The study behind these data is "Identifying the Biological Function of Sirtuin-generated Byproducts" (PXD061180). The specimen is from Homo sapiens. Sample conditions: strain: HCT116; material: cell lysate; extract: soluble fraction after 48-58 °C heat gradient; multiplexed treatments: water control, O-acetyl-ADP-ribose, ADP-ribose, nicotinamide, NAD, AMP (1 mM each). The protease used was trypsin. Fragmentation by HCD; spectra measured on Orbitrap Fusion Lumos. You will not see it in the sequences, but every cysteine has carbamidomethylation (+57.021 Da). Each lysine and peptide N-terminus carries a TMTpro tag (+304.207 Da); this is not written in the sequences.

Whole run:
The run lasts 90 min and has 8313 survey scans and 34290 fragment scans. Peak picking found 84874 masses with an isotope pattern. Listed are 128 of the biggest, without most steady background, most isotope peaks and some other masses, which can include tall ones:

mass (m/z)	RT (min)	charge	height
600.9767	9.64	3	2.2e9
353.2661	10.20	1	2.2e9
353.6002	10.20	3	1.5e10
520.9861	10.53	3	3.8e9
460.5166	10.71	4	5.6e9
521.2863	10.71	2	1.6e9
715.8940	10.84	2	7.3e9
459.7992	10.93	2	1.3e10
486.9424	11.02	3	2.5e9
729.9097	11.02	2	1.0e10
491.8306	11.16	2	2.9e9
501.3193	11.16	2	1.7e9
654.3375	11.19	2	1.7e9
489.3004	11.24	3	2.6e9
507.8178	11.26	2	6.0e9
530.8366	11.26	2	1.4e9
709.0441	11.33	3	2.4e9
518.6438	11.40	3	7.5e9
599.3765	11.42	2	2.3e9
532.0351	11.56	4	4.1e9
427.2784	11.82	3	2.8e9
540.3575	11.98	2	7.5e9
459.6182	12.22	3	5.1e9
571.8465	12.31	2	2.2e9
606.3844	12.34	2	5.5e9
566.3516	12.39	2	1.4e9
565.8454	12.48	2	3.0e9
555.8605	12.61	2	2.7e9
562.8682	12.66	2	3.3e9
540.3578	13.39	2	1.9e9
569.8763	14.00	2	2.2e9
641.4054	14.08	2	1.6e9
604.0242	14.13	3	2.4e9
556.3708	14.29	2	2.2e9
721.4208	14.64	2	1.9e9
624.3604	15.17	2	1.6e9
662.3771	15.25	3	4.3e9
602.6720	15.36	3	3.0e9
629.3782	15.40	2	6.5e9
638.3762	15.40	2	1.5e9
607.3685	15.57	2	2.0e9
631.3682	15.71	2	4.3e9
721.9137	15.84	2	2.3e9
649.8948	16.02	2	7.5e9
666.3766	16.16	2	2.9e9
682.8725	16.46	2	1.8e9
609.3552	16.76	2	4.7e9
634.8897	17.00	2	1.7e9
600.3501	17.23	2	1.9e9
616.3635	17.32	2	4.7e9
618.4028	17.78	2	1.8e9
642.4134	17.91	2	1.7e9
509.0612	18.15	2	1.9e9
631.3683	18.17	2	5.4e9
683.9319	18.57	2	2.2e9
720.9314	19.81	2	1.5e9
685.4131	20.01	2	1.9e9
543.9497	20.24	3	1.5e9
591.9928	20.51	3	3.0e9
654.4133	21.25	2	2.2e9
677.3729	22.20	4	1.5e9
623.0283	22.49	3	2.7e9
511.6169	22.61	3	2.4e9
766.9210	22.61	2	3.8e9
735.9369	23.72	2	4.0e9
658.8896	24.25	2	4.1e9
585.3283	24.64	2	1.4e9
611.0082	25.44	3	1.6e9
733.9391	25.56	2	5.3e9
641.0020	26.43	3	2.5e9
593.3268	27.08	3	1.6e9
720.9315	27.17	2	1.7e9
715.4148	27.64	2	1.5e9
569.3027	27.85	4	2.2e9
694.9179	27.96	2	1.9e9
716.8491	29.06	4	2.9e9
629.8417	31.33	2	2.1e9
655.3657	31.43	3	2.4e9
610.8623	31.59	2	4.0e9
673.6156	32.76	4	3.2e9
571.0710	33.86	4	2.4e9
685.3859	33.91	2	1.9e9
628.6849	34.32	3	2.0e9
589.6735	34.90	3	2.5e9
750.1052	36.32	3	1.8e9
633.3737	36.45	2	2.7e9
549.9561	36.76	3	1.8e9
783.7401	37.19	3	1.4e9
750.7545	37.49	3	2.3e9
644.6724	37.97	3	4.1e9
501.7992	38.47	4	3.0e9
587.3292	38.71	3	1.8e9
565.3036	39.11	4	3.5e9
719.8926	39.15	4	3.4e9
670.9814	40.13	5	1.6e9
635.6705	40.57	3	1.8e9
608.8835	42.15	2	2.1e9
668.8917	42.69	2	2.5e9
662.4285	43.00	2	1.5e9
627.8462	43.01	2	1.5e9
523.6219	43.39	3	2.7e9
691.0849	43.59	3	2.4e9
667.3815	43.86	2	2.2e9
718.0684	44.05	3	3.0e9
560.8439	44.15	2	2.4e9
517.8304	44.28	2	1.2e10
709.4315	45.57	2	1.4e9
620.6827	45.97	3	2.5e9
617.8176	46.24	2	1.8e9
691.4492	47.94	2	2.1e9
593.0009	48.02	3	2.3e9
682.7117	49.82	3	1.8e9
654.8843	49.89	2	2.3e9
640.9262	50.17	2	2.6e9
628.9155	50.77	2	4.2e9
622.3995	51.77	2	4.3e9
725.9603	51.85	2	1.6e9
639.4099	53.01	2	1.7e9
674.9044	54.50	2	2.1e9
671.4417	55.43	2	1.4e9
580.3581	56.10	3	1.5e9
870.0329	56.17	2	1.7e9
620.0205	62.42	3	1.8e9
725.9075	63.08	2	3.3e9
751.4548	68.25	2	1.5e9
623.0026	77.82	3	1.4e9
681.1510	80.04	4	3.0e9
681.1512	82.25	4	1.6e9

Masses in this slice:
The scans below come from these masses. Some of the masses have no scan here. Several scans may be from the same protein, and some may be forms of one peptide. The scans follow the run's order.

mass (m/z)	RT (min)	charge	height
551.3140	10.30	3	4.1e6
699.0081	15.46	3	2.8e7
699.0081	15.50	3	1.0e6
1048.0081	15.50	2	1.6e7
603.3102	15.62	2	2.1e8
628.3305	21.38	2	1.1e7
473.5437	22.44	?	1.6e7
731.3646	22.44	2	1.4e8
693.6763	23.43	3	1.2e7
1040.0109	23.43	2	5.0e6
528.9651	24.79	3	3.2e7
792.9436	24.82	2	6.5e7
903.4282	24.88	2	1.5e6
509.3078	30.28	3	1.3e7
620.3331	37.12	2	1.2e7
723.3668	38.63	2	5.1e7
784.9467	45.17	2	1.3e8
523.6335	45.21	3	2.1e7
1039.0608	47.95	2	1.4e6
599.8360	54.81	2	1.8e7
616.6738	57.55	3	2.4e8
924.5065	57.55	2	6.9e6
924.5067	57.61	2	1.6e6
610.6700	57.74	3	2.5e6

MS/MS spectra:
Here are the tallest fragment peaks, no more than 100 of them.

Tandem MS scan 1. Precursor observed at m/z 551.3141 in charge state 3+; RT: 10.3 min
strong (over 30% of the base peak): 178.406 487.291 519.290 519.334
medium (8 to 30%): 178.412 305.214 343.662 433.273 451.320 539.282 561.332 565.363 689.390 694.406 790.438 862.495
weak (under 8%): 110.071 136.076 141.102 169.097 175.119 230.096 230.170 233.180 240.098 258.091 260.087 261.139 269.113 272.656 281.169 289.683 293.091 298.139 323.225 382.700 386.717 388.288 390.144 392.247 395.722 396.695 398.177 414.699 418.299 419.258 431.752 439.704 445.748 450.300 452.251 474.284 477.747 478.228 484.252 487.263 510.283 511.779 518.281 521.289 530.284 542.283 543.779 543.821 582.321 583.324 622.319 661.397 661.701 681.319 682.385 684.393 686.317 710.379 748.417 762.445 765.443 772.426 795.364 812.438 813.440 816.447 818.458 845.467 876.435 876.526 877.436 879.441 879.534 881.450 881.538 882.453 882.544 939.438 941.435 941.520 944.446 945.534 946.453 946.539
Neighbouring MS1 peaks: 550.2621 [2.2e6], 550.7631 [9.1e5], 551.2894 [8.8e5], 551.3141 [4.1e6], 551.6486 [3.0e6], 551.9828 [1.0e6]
Possible peptides:
#1 QQQTPAENK	confident
Protein: Heat shock 70 kDa protein 4 (HSPA4, P34932)
Fragment assignments:
451.320  y1
565.363  y2
694.406  y3
765.443  y4
862.495  y5
431.752  y5^2+
433.273  b1
561.332  b2
689.390  b3
790.438  b4
748.417  y4-NH3
845.467  y5-NH3
945.534  y6-H2O
772.426  b4-H2O
661.397  a3
762.445  a4
305.214  cleaved tag

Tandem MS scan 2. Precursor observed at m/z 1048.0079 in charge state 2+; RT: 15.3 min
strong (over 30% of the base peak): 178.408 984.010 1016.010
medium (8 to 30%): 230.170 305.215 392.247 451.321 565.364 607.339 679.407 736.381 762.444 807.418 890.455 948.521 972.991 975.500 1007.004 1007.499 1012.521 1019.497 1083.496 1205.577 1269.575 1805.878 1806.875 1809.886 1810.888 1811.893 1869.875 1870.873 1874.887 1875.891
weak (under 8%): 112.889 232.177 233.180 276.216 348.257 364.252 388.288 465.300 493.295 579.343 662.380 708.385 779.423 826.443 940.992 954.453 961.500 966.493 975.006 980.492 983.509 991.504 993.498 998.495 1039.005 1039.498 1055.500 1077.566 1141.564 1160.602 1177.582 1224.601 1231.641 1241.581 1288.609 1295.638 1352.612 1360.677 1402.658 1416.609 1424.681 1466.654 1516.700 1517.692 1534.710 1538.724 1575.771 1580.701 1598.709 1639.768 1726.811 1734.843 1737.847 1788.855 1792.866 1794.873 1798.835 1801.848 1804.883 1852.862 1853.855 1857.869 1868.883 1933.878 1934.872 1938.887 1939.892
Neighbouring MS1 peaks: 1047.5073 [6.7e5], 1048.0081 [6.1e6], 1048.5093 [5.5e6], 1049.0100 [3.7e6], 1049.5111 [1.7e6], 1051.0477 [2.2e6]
Possible peptides:
#1 STNEAM(ox)EWM(ox)NNK	confident
Protein: Heat shock 70 kDa protein 4 (HSPA4, P34932)
Fragment assignments:
451.321  y1
565.364  y2
679.407  y3
826.443  y4
1012.521  y5
1141.564  y6
1288.609  y7
392.247  b1
493.295  b2
607.339  b3
736.381  b4
807.418  b5
954.453  b6
1083.496  b7
1269.575  b8
1416.609  b9
662.380  y3-NH3
762.444  y4-CH4SO
948.521  y5-CH4SO
1077.566  y6-CH4SO
1224.601  y7-CH4SO
1295.638  y8-CH4SO
1424.681  y9-CH4SO
1538.724  y10-CH4SO
1639.768  y11-CH4SO
890.455  b6-CH4SO
1019.497  b7-CH4SO
1205.577  b8-CH4SO
1352.612  b9-CH4SO
1466.654  b10-CH4SO
1580.701  b11-CH4SO
364.252  a1
465.300  a2
579.343  a3
708.385  a4
779.423  a5
1055.500  a7
1241.581  a8
1016.010  parent-CH4SO^2+
1039.005  parent-H2O^2+
1039.498  parent-NH3^2+
305.215  cleaved tag

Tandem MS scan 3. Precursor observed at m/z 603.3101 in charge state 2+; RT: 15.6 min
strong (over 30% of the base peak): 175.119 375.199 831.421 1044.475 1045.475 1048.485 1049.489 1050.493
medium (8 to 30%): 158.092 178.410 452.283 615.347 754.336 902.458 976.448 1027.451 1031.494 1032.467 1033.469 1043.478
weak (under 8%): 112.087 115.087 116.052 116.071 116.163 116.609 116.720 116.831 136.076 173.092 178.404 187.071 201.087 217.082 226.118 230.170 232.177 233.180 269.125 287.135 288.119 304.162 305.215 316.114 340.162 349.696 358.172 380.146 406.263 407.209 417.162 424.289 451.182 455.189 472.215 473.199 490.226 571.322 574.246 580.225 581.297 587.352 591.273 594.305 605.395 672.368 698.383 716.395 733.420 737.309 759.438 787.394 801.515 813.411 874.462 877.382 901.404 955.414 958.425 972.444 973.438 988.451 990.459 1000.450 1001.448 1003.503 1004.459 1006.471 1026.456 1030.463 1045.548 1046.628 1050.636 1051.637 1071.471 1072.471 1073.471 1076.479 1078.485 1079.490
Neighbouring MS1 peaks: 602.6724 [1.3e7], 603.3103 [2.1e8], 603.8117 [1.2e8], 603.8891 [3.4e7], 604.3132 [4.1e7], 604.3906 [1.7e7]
Possible peptides:
#1 FYTDAER	confident
Protein: Heat shock 70 kDa protein 4 (HSPA4, P34932)
Fragment assignments:
175.119  y1
304.162  y2
375.199  y3
490.226  y4
591.273  y5
754.336  y6
452.283  b1
615.347  b2
716.395  b3
831.421  b4
902.458  b5
1031.494  b6
158.092  y1-NH3
287.135  y2-NH3
358.172  y3-NH3
472.215  y4-H2O
473.199  y4-NH3
574.246  y5-NH3
737.309  y6-NH3
698.383  b3-H2O
813.411  b4-H2O
424.289  a1
587.352  a2
874.462  a5
1003.503  a6
594.305  parent-H2O^2+
288.119  int TDA
316.114  int DAE
380.146  int YTD
417.162  int TDAE
451.182  int YTDA
112.087  immonium R-NH3
136.076  immonium Y
305.215  cleaved tag

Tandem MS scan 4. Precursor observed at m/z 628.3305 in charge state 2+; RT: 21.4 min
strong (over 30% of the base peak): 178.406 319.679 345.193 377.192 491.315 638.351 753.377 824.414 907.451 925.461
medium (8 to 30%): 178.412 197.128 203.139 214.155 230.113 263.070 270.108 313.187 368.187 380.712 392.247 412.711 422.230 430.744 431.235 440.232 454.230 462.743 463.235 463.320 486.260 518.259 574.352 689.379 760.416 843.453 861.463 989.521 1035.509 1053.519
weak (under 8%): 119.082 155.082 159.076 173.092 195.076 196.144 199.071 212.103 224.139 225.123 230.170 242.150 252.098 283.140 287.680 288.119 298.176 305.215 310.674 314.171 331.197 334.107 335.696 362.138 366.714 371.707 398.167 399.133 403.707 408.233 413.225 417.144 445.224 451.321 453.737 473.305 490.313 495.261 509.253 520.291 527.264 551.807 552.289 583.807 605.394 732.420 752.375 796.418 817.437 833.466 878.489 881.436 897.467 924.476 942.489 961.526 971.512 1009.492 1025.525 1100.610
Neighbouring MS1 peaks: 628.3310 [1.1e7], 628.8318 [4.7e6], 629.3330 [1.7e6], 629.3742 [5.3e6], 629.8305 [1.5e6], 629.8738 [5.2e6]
Possible peptides:
#1 SVM(ox)DATQIA	confident
Protein: Heat shock 70 kDa protein 4 (HSPA4, P34932)
Fragment assignments:
203.139  y2
331.197  y3
392.247  b1
491.315  b2
638.351  b3
753.377  b4
824.414  b5
925.461  b6
1053.519  b7
313.187  y3-H2O
314.171  y3-NH3
486.260  y5-NH3
473.305  b2-H2O
574.352  b3-CH4SO
689.379  b4-CH4SO
760.416  b5-CH4SO
861.463  b6-CH4SO
907.451  b6-H2O
989.521  b7-CH4SO
1035.509  b7-H2O
463.320  a2
796.418  a5
897.467  a6
1025.525  a7
270.108  int DAT-H2O
288.119  int DAT
334.107  int M(ox)DA
362.138  int VM(ox)D
305.215  cleaved tag

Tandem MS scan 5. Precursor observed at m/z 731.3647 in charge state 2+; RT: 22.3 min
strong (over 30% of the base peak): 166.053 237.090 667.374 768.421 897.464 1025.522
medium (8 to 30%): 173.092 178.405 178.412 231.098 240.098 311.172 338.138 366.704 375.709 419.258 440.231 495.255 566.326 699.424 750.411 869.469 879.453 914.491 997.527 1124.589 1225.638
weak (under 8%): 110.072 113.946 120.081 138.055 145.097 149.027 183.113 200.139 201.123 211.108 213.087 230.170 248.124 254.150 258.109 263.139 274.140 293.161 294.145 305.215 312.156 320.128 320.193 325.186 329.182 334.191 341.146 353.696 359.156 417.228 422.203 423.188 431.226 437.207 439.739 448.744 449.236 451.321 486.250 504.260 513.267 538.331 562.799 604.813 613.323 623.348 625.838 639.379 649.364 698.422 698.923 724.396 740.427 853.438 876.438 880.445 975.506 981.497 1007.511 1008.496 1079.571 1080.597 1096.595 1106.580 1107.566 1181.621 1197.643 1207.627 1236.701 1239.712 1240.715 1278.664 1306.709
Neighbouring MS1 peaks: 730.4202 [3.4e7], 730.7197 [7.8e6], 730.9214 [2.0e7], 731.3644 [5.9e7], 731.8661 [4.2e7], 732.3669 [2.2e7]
Possible peptides:
#1 NFTTEQVTAM(ox)	confident
Protein: Heat shock 70 kDa protein 4 (HSPA4, P34932)
Fragment assignments:
166.053  y1
237.090  y2
338.138  y3
437.207  y4
419.258  b1
566.326  b2
667.374  b3
768.421  b4
897.464  b5
1025.522  b6
1124.589  b7
1225.638  b8
173.092  y2-CH4SO
274.140  y3-CH4SO
320.128  y3-H2O
649.364  b3-H2O
750.411  b4-H2O
879.453  b5-H2O
880.445  b5-NH3
1007.511  b6-H2O
1008.496  b6-NH3
1106.580  b7-H2O
1107.566  b7-NH3
1207.627  b8-H2O
1278.664  b9-H2O
538.331  a2
639.379  a3
740.427  a4
869.469  a5
997.527  a6
1096.595  a7
1197.643  a8
183.113  int VT-H2O
201.123  int VT
213.087  int TE-H2O
231.098  int TE
240.098  int EQ-H2O
258.109  int EQ
311.172  int QVT-H2O
329.182  int QVT
341.146  int TEQ-H2O
359.156  int TEQ
120.081  immonium F
305.215  cleaved tag

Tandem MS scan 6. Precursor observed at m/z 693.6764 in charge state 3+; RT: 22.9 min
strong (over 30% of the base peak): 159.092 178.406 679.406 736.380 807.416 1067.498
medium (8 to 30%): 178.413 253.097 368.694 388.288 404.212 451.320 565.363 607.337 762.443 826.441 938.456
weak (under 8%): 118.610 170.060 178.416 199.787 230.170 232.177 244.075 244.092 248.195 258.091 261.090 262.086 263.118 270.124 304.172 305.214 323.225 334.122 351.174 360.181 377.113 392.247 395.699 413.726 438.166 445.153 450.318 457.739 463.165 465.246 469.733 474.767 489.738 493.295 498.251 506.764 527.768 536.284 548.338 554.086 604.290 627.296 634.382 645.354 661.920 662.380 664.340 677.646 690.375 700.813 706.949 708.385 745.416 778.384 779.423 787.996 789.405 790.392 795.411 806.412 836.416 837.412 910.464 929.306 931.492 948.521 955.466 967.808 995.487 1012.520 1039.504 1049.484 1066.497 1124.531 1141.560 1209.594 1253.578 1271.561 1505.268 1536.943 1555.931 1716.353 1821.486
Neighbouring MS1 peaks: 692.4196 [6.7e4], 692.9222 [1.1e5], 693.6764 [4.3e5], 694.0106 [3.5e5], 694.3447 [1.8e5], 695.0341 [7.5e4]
Against scan 2, this peptide measures about 15.99 Da lighter. The peaks in common include that scan's b4, b5, y1, y2, y3, y4, y5 and y6. Shifted by that mass: scan 2's b6 to 938.456, b7 to 1067.498, b8 to 1253.578.
Possible peptides:
#1 STNEAMEWM(ox)NNK	confident
Protein: Heat shock 70 kDa protein 4 (HSPA4, P34932)
Fragment assignments:
451.320  y1
565.363  y2
679.406  y3
826.441  y4
413.726  y4^2+
1012.520  y5
506.764  y5^2+
1141.560  y6
392.247  b1
493.295  b2
607.337  b3
736.380  b4
807.416  b5
938.456  b6
1067.498  b7
1253.578  b8
548.338  y2-NH3
662.380  y3-NH3
762.443  y4-CH4SO
948.521  y5-CH4SO
995.487  y5-NH3
474.767  y5-CH4SO^2+
498.251  y5-NH3^2+
1124.531  y6-NH3
789.405  b5-H2O
790.392  b5-NH3
1049.484  b7-H2O
708.385  a4
779.423  a5
910.464  a6
1039.504  a7
244.092  int NE
261.090  int ME
262.086  int M(ox)N
334.122  int WM(ox)
445.153  int EWM(ox)-H2O
463.165  int EWM(ox)
159.092  immonium W
305.214  cleaved tag

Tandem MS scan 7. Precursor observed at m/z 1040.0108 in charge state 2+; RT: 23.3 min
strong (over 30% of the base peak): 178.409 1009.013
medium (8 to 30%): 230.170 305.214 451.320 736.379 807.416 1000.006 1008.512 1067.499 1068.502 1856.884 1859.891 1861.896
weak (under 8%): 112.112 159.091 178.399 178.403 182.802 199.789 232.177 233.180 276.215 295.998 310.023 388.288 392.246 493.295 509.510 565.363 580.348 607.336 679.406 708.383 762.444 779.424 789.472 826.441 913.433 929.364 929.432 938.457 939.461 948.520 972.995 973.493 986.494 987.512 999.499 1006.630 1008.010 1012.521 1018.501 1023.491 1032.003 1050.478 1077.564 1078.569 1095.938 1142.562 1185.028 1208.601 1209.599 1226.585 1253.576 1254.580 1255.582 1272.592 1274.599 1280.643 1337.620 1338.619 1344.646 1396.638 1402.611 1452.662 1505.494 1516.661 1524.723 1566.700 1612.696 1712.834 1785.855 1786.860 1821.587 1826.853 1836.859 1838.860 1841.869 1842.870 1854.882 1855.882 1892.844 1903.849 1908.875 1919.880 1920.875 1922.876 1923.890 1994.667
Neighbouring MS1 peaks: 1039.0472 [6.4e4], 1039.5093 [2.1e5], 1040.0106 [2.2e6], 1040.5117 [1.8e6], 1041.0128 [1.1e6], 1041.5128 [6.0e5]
Same neutral mass as scan 6, in a different charge state and at about the same time. The peaks in common include that scan's b6, b7, b8, y1, y2, y3, y4 and y5.
Possible peptides:
#1 STNEAMEWM(ox)NNK	confident
Protein: Heat shock 70 kDa protein 4 (HSPA4, P34932)
Fragment assignments:
451.320  y1
565.363  y2
679.406  y3
826.441  y4
1012.521  y5
1272.592  y7
392.246  b1
493.295  b2
607.336  b3
736.379  b4
807.416  b5
938.457  b6
1067.499  b7
1253.576  b8
762.444  y4-CH4SO
948.520  y5-CH4SO
1077.564  y6-CH4SO
1208.601  y7-CH4SO
1255.582  y7-NH3
1050.478  b7-NH3
708.383  a4
779.424  a5
1008.010  parent-CH4SO^2+
159.091  immonium W
305.214  cleaved tag
1008.512  parent-CH4SO^2+ 13C
1078.569  y6-CH4SO 13C
1254.580  b8 13C

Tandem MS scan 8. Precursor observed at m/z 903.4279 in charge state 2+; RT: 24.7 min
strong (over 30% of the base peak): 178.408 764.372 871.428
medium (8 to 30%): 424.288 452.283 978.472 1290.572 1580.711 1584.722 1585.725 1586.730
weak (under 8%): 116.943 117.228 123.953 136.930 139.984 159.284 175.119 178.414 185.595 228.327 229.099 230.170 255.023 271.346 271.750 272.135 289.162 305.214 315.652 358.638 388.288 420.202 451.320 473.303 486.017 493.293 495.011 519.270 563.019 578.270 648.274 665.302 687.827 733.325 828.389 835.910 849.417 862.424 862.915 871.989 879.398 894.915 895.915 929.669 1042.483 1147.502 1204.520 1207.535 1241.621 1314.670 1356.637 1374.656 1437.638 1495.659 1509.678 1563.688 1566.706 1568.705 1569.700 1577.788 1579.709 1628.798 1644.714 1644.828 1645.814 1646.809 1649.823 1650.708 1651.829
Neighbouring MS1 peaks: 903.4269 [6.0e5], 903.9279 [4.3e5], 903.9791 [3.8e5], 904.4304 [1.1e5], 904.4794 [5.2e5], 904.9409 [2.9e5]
Possible peptides:
#1 FM(ox)NDVDVSGTMNR	confident
Protein: Heat shock 70 kDa protein 4 (HSPA4, P34932)
Fragment assignments:
175.119  y1
289.162  y2
420.202  y3
578.270  y5
665.302  y6
764.372  y7
879.398  y8
978.472  y9
1207.535  y11
452.283  b1
828.389  b4
1042.483  b6
272.135  y2-NH3
648.274  y6-NH3
1290.572  y12-CH4SO
424.288  a1
871.428  parent-CH4SO^2+
894.915  parent-NH3^2+
305.214  cleaved tag

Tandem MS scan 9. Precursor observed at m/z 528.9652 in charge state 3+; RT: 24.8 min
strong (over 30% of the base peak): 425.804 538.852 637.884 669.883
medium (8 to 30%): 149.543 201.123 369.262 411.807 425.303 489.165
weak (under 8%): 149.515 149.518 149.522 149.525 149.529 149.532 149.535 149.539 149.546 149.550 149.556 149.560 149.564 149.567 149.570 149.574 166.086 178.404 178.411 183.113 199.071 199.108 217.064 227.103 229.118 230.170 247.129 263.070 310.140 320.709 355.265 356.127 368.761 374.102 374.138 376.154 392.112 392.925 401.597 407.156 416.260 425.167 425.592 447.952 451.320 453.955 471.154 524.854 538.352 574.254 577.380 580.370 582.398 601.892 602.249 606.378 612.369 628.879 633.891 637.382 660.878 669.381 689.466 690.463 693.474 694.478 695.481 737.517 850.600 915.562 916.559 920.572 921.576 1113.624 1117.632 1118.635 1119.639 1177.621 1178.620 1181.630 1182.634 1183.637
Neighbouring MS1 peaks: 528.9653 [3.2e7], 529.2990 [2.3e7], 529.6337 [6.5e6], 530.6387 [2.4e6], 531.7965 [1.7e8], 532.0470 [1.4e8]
Possible peptides:
#1 KLPEM(ox)DID	probable
Protein: Heat shock 70 kDa protein 4 (HSPA4, P34932)
Fragment assignments:
247.129  y2
737.517  b1
369.262  b1^2+
850.600  b2
425.804  b2^2+
538.852  b4^2+
612.369  b5^2+
669.883  b6^2+
229.118  y2-H2O
660.878  b6-H2O^2+
199.108  int PE-CO
227.103  int PE
263.070  int M(ox)D
356.127  int PEM(ox)-H2O
374.102  int EM(ox)D-H2O
374.138  int PEM(ox)
376.154  int M(ox)DI
392.112  int EM(ox)D
489.165  int PEM(ox)D
602.249  int PEM(ox)DI

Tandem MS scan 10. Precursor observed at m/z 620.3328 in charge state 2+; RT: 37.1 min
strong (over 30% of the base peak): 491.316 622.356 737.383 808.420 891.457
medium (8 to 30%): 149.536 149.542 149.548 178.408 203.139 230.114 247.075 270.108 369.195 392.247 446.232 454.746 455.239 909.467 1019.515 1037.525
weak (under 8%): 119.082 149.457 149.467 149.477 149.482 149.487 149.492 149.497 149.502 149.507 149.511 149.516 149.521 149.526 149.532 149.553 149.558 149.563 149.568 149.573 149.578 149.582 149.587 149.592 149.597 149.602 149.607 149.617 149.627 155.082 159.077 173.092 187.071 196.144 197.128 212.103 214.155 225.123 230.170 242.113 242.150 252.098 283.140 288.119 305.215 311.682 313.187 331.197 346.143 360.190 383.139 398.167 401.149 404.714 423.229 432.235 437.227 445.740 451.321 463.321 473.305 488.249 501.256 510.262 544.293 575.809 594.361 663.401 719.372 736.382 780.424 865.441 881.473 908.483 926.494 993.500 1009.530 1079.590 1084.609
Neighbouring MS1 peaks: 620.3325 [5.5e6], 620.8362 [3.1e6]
Relative to scan 4, the neutral mass is about 16.00 Da lighter. Shared peaks include scan 4's b1, b2, y2 and y3. Shifted by that mass: that scan's b3 to 622.356, b4 to 737.383, b5 to 808.420, b6 to 909.467, b7 to 1037.525.
Possible peptides:
#1 SVMDATQIA	confident
Protein: Heat shock 70 kDa protein 4 (HSPA4, P34932)
Fragment assignments:
203.139  y2
331.197  y3
392.247  b1
491.316  b2
622.356  b3
737.383  b4
808.420  b5
909.467  b6
1037.525  b7
313.187  y3-H2O
473.305  b2-H2O
719.372  b4-H2O
891.457  b6-H2O
1019.515  b7-H2O
463.321  a2
594.361  a3
780.424  a5
881.473  a6
1009.530  a7
155.082  int AT-H2O
159.077  int DA-CO
173.092  int AT
187.071  int DA
212.103  int TQ-H2O
214.155  int QI-CO
230.114  int TQ
242.150  int QI
247.075  int MD
270.108  int DAT-H2O
288.119  int DAT
346.143  int VMD
305.215  cleaved tag

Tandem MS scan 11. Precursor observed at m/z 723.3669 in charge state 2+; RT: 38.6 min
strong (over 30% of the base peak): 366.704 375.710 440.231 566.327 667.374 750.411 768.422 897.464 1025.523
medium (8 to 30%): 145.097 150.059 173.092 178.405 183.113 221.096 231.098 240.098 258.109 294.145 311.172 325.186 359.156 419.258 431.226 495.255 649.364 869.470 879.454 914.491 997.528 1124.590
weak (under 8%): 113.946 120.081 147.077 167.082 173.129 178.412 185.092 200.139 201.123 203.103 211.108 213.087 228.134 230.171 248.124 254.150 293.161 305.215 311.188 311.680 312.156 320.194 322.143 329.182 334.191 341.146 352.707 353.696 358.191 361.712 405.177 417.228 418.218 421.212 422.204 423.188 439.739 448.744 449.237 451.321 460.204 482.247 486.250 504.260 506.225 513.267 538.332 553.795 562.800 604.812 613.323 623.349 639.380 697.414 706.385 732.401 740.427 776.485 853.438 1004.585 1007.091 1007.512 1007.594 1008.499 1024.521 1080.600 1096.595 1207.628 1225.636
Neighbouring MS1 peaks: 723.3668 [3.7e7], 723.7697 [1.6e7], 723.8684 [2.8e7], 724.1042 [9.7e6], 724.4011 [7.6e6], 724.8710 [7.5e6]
Compared with scan 5, this peptide measures about 16.00 Da lighter. The peaks in common include scan 5's b1, b2, b3, b4, b5, b6, b7 and b8. Moved by the same mass: scan 5's y1 to 150.059, y2 to 221.096, y3 to 322.143, y4 to 421.212.
Possible peptides:
#1 NFTTEQVTAM	confident
Protein: Heat shock 70 kDa protein 4 (HSPA4, P34932)
Fragment assignments:
150.059  y1
221.096  y2
322.143  y3
421.212  y4
419.258  b1
566.327  b2
667.374  b3
768.422  b4
897.464  b5
1025.523  b6
1124.590  b7
1225.636  b8
649.364  b3-H2O
750.411  b4-H2O
879.454  b5-H2O
1007.512  b6-H2O
1008.499  b6-NH3
1207.628  b8-H2O
538.332  a2
639.380  a3
740.427  a4
869.470  a5
997.528  a6
1096.595  a7
145.097  int TA-CO
173.092  int TA
173.129  int VT-CO
183.113  int VT-H2O
185.092  int TT-H2O
200.139  int QV-CO
201.123  int VT
203.103  int TT
213.087  int TE-H2O
228.134  int QV
231.098  int TE
240.098  int EQ-H2O
258.109  int EQ
311.172  int QVT-H2O
329.182  int QVT
341.146  int TEQ-H2O
359.156  int TEQ
460.204  int TTEQ
120.081  immonium F
305.215  cleaved tag

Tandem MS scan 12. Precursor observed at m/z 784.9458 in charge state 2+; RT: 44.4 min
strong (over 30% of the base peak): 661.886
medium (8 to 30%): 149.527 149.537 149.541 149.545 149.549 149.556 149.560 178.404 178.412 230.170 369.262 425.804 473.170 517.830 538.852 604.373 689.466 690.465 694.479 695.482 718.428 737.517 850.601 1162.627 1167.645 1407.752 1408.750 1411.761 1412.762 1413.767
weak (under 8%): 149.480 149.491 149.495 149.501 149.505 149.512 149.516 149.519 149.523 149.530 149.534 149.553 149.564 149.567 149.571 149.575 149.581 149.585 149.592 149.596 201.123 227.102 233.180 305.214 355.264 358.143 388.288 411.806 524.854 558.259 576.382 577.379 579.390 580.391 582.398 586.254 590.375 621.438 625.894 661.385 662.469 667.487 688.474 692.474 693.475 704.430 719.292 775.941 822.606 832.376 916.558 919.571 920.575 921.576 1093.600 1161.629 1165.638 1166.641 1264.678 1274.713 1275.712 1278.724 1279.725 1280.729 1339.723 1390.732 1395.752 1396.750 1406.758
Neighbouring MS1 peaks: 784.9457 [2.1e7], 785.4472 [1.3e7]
Relative to scan 9, the neutral mass is about 16.00 Da lighter. Shared peaks include scan 9's b1, b2 and b4^2+. Moved by the same mass, divided by the ion's charge: scan 9's b5^2+ to 604.373, b6^2+ to 661.886.
Possible peptides:
#1 KLPEMDID	probable
Protein: Heat shock 70 kDa protein 4 (HSPA4, P34932)
Fragment assignments:
719.292  y6
832.376  y7
737.517  b1
850.601  b2
538.852  b4^2+
604.373  b5^2+
661.886  b6^2+
718.428  b7^2+
822.606  a2
775.941  parent-H2O^2+
358.143  int PEM
473.170  int PEMD
586.254  int PEMDI
305.214  cleaved tag

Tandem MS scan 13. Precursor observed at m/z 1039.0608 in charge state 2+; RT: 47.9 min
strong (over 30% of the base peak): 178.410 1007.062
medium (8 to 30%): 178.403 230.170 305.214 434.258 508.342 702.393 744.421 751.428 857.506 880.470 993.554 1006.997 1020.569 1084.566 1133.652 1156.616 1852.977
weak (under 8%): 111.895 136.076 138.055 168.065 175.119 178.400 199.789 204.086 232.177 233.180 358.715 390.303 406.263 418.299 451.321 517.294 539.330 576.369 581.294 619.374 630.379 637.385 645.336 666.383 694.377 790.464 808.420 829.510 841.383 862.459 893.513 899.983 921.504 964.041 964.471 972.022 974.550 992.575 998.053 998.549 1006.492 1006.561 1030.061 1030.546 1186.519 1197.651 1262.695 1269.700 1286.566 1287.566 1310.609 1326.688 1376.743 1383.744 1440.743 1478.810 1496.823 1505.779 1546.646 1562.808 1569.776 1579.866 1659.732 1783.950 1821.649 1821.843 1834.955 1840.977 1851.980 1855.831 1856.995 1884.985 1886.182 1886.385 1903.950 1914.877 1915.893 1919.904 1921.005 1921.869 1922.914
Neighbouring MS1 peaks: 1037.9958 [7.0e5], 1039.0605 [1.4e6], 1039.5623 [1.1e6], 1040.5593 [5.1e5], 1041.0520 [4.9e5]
Possible peptides:
#1 EM(ox)LNLYIENEGK	confident
Protein: Heat shock 70 kDa protein 4 (HSPA4, P34932)
Fragment assignments:
451.321  y1
508.342  y2
637.385  y3
751.428  y4
880.470  y5
993.554  y6
1156.616  y7
1269.700  y8
1383.744  y9
1496.823  y10
434.258  b1
581.294  b2
694.377  b3
808.420  b4
921.504  b5
1084.566  b6
1197.651  b7
1326.688  b8
1440.743  b9
1569.776  b10
619.374  y3-H2O
862.459  y5-H2O
1478.810  y10-H2O
1579.866  y11-CH4SO
517.294  b2-CH4SO
630.379  b3-CH4SO
744.421  b4-CH4SO
857.506  b5-CH4SO
1020.569  b6-CH4SO
1133.652  b7-CH4SO
1262.695  b8-CH4SO
1376.743  b9-CH4SO
1505.779  b10-CH4SO
1562.808  b11-CH4SO
406.263  a1
666.383  a3
893.513  a5
1007.062  parent-CH4SO^2+
1030.061  parent-H2O^2+
1030.546  parent-NH3^2+
136.076  immonium Y
305.214  cleaved tag

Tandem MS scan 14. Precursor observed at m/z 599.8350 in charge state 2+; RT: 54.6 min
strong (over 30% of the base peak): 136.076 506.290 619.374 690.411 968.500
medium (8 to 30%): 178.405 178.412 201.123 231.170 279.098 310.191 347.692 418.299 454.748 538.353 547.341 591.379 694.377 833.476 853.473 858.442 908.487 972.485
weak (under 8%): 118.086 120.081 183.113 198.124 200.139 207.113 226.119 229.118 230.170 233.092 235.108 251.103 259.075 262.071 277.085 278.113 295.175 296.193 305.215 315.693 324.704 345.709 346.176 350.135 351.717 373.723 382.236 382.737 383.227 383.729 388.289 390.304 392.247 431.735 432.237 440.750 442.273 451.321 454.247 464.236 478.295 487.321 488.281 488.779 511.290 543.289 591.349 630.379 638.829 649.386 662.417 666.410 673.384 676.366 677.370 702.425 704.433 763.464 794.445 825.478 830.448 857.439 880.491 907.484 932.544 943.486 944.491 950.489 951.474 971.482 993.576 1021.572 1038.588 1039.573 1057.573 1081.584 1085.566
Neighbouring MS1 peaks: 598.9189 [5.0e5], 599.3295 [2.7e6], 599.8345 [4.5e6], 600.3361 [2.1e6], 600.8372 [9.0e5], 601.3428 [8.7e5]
Possible peptides:
#1 SNLAYDIV	confident
Protein: Heat shock 70 kDa protein 4 (HSPA4, P34932)
Fragment assignments:
118.086  y1
231.170  y2
392.247  b1
506.290  b2
619.374  b3
690.411  b4
853.473  b5
968.500  b6
1081.584  b7
488.281  b2-H2O
673.384  b4-NH3
950.489  b6-H2O
951.474  b6-NH3
478.295  a2
591.379  a3
662.417  a4
825.478  a5
201.123  int DI-CO
207.113  int AY-CO
229.118  int DI
235.108  int AY
251.103  int YD-CO
279.098  int YD
350.135  int AYD
136.076  immonium Y
305.215  cleaved tag

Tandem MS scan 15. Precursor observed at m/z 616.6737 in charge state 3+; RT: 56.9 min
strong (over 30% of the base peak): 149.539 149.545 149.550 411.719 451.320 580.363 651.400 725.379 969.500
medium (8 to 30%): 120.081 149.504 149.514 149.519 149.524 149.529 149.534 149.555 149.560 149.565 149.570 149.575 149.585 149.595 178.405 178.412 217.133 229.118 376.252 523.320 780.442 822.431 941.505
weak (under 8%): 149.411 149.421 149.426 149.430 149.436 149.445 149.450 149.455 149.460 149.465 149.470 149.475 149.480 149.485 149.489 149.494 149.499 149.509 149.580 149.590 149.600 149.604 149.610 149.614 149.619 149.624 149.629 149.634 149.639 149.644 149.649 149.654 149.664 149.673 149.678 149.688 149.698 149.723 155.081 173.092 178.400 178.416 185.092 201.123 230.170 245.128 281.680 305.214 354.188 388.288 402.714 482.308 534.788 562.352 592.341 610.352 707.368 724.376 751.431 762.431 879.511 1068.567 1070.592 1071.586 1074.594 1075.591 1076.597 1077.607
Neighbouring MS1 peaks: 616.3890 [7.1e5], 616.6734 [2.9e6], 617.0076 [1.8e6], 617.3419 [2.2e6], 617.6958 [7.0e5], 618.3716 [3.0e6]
Possible peptides:
#1 AFSDPFVEAEK	confident
Protein: Heat shock 70 kDa protein 4 (HSPA4, P34932)
Fragment assignments:
451.320  y1
580.363  y2
651.400  y3
780.442  y4
879.511  y5
376.252  b1
523.320  b2
610.352  b3
725.379  b4
822.431  b5
969.500  b6
1068.567  b7
562.352  y2-H2O
281.680  y2-H2O^2+
762.431  y4-H2O
592.341  b3-H2O
707.368  b4-H2O
941.505  a6
120.081  immonium F
305.214  cleaved tag

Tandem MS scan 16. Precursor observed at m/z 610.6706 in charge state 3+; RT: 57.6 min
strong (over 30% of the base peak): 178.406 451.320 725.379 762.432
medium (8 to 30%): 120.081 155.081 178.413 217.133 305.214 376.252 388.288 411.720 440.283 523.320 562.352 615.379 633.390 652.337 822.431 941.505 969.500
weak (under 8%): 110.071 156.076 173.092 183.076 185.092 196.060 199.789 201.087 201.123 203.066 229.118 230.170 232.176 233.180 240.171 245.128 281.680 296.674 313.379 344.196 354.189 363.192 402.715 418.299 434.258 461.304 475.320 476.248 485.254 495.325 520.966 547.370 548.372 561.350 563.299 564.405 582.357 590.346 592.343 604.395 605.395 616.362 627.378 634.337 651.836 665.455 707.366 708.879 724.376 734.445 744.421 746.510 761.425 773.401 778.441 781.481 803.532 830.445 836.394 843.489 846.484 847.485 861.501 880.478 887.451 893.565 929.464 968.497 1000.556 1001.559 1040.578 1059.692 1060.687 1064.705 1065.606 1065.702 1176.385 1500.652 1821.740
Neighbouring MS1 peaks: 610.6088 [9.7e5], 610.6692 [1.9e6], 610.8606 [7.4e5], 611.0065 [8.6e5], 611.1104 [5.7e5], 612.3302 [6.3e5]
Against scan 15, this peptide measures about 18.01 Da lighter. The peaks in common include scan 15's b1, b2, b4, b5, b6 and y1. Shifted by that mass: scan 15's y2 to 562.352, y3 to 633.390, y4 to 762.432, y5 to 861.501.
Possible peptides:
#1 AFSDPFVEAE(-h2o)K	probable
Protein: Heat shock 70 kDa protein 4 (HSPA4, P34932)
Fragment assignments:
451.320  y1
562.352  y2
281.680  y2^2+
633.390  y3
762.432  y4
861.501  y5
376.252  b1
523.320  b2
725.379  b4
822.431  b5
969.500  b6
615.379  y3-H2O
616.362  y3-NH3
744.421  y4-H2O
843.489  y5-H2O
592.343  b3-H2O
707.366  b4-H2O
495.325  a2
582.357  a3
941.505  a6
155.081  int AE(-h2o)-CO
173.092  int EA-CO
183.076  int AE(-h2o)
201.087  int EA
201.123  int VE-CO
203.066  int SD
217.133  int PF-CO
229.118  int VE
245.128  int PF
344.196  int PFV
120.081  immonium F
305.214  cleaved tag

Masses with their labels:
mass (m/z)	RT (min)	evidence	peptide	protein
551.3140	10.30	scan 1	QQQTPAENK	HSPA4
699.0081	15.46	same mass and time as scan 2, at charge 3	STNEAM(ox)EWM(ox)NNK	HSPA4
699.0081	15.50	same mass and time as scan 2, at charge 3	STNEAM(ox)EWM(ox)NNK	HSPA4
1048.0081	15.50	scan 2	STNEAM(ox)EWM(ox)NNK	HSPA4
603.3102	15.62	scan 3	FYTDAER	HSPA4
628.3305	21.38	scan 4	SVM(ox)DATQIA	HSPA4
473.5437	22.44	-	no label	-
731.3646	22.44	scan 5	NFTTEQVTAM(ox)	HSPA4
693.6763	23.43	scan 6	STNEAMEWM(ox)NNK	HSPA4
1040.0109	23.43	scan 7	STNEAMEWM(ox)NNK	HSPA4
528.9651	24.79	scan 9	KLPEM(ox)DID	HSPA4
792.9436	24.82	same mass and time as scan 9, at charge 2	KLPEM(ox)DID	HSPA4
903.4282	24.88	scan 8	FM(ox)NDVDVSGTMNR	HSPA4
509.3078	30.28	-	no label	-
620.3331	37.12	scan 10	SVMDATQIA	HSPA4
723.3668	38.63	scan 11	NFTTEQVTAM	HSPA4
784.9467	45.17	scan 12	KLPEMDID	HSPA4
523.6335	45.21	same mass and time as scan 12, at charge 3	KLPEMDID	HSPA4
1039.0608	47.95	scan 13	EM(ox)LNLYIENEGK	HSPA4
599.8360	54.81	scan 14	SNLAYDIV	HSPA4
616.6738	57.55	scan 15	AFSDPFVEAEK	HSPA4
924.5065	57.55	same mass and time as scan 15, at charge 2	AFSDPFVEAEK	HSPA4
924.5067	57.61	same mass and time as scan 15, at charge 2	AFSDPFVEAEK	HSPA4
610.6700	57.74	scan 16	AFSDPFVEAE(-h2o)K	HSPA4

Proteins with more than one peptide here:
- Scans 1, 2, 3, 4, 5, 6, 7, 8, 9, 10, 11, 12, 13, 14, 15 and 16: 10 peptides of Heat shock 70 kDa protein 4 (HSPA4, P34932). These scans cover residues 74-92, 111-120, 147-153, 155-163, 291-303, 535-543, 592-603, 737-748 and 833-840 of its 840 residues.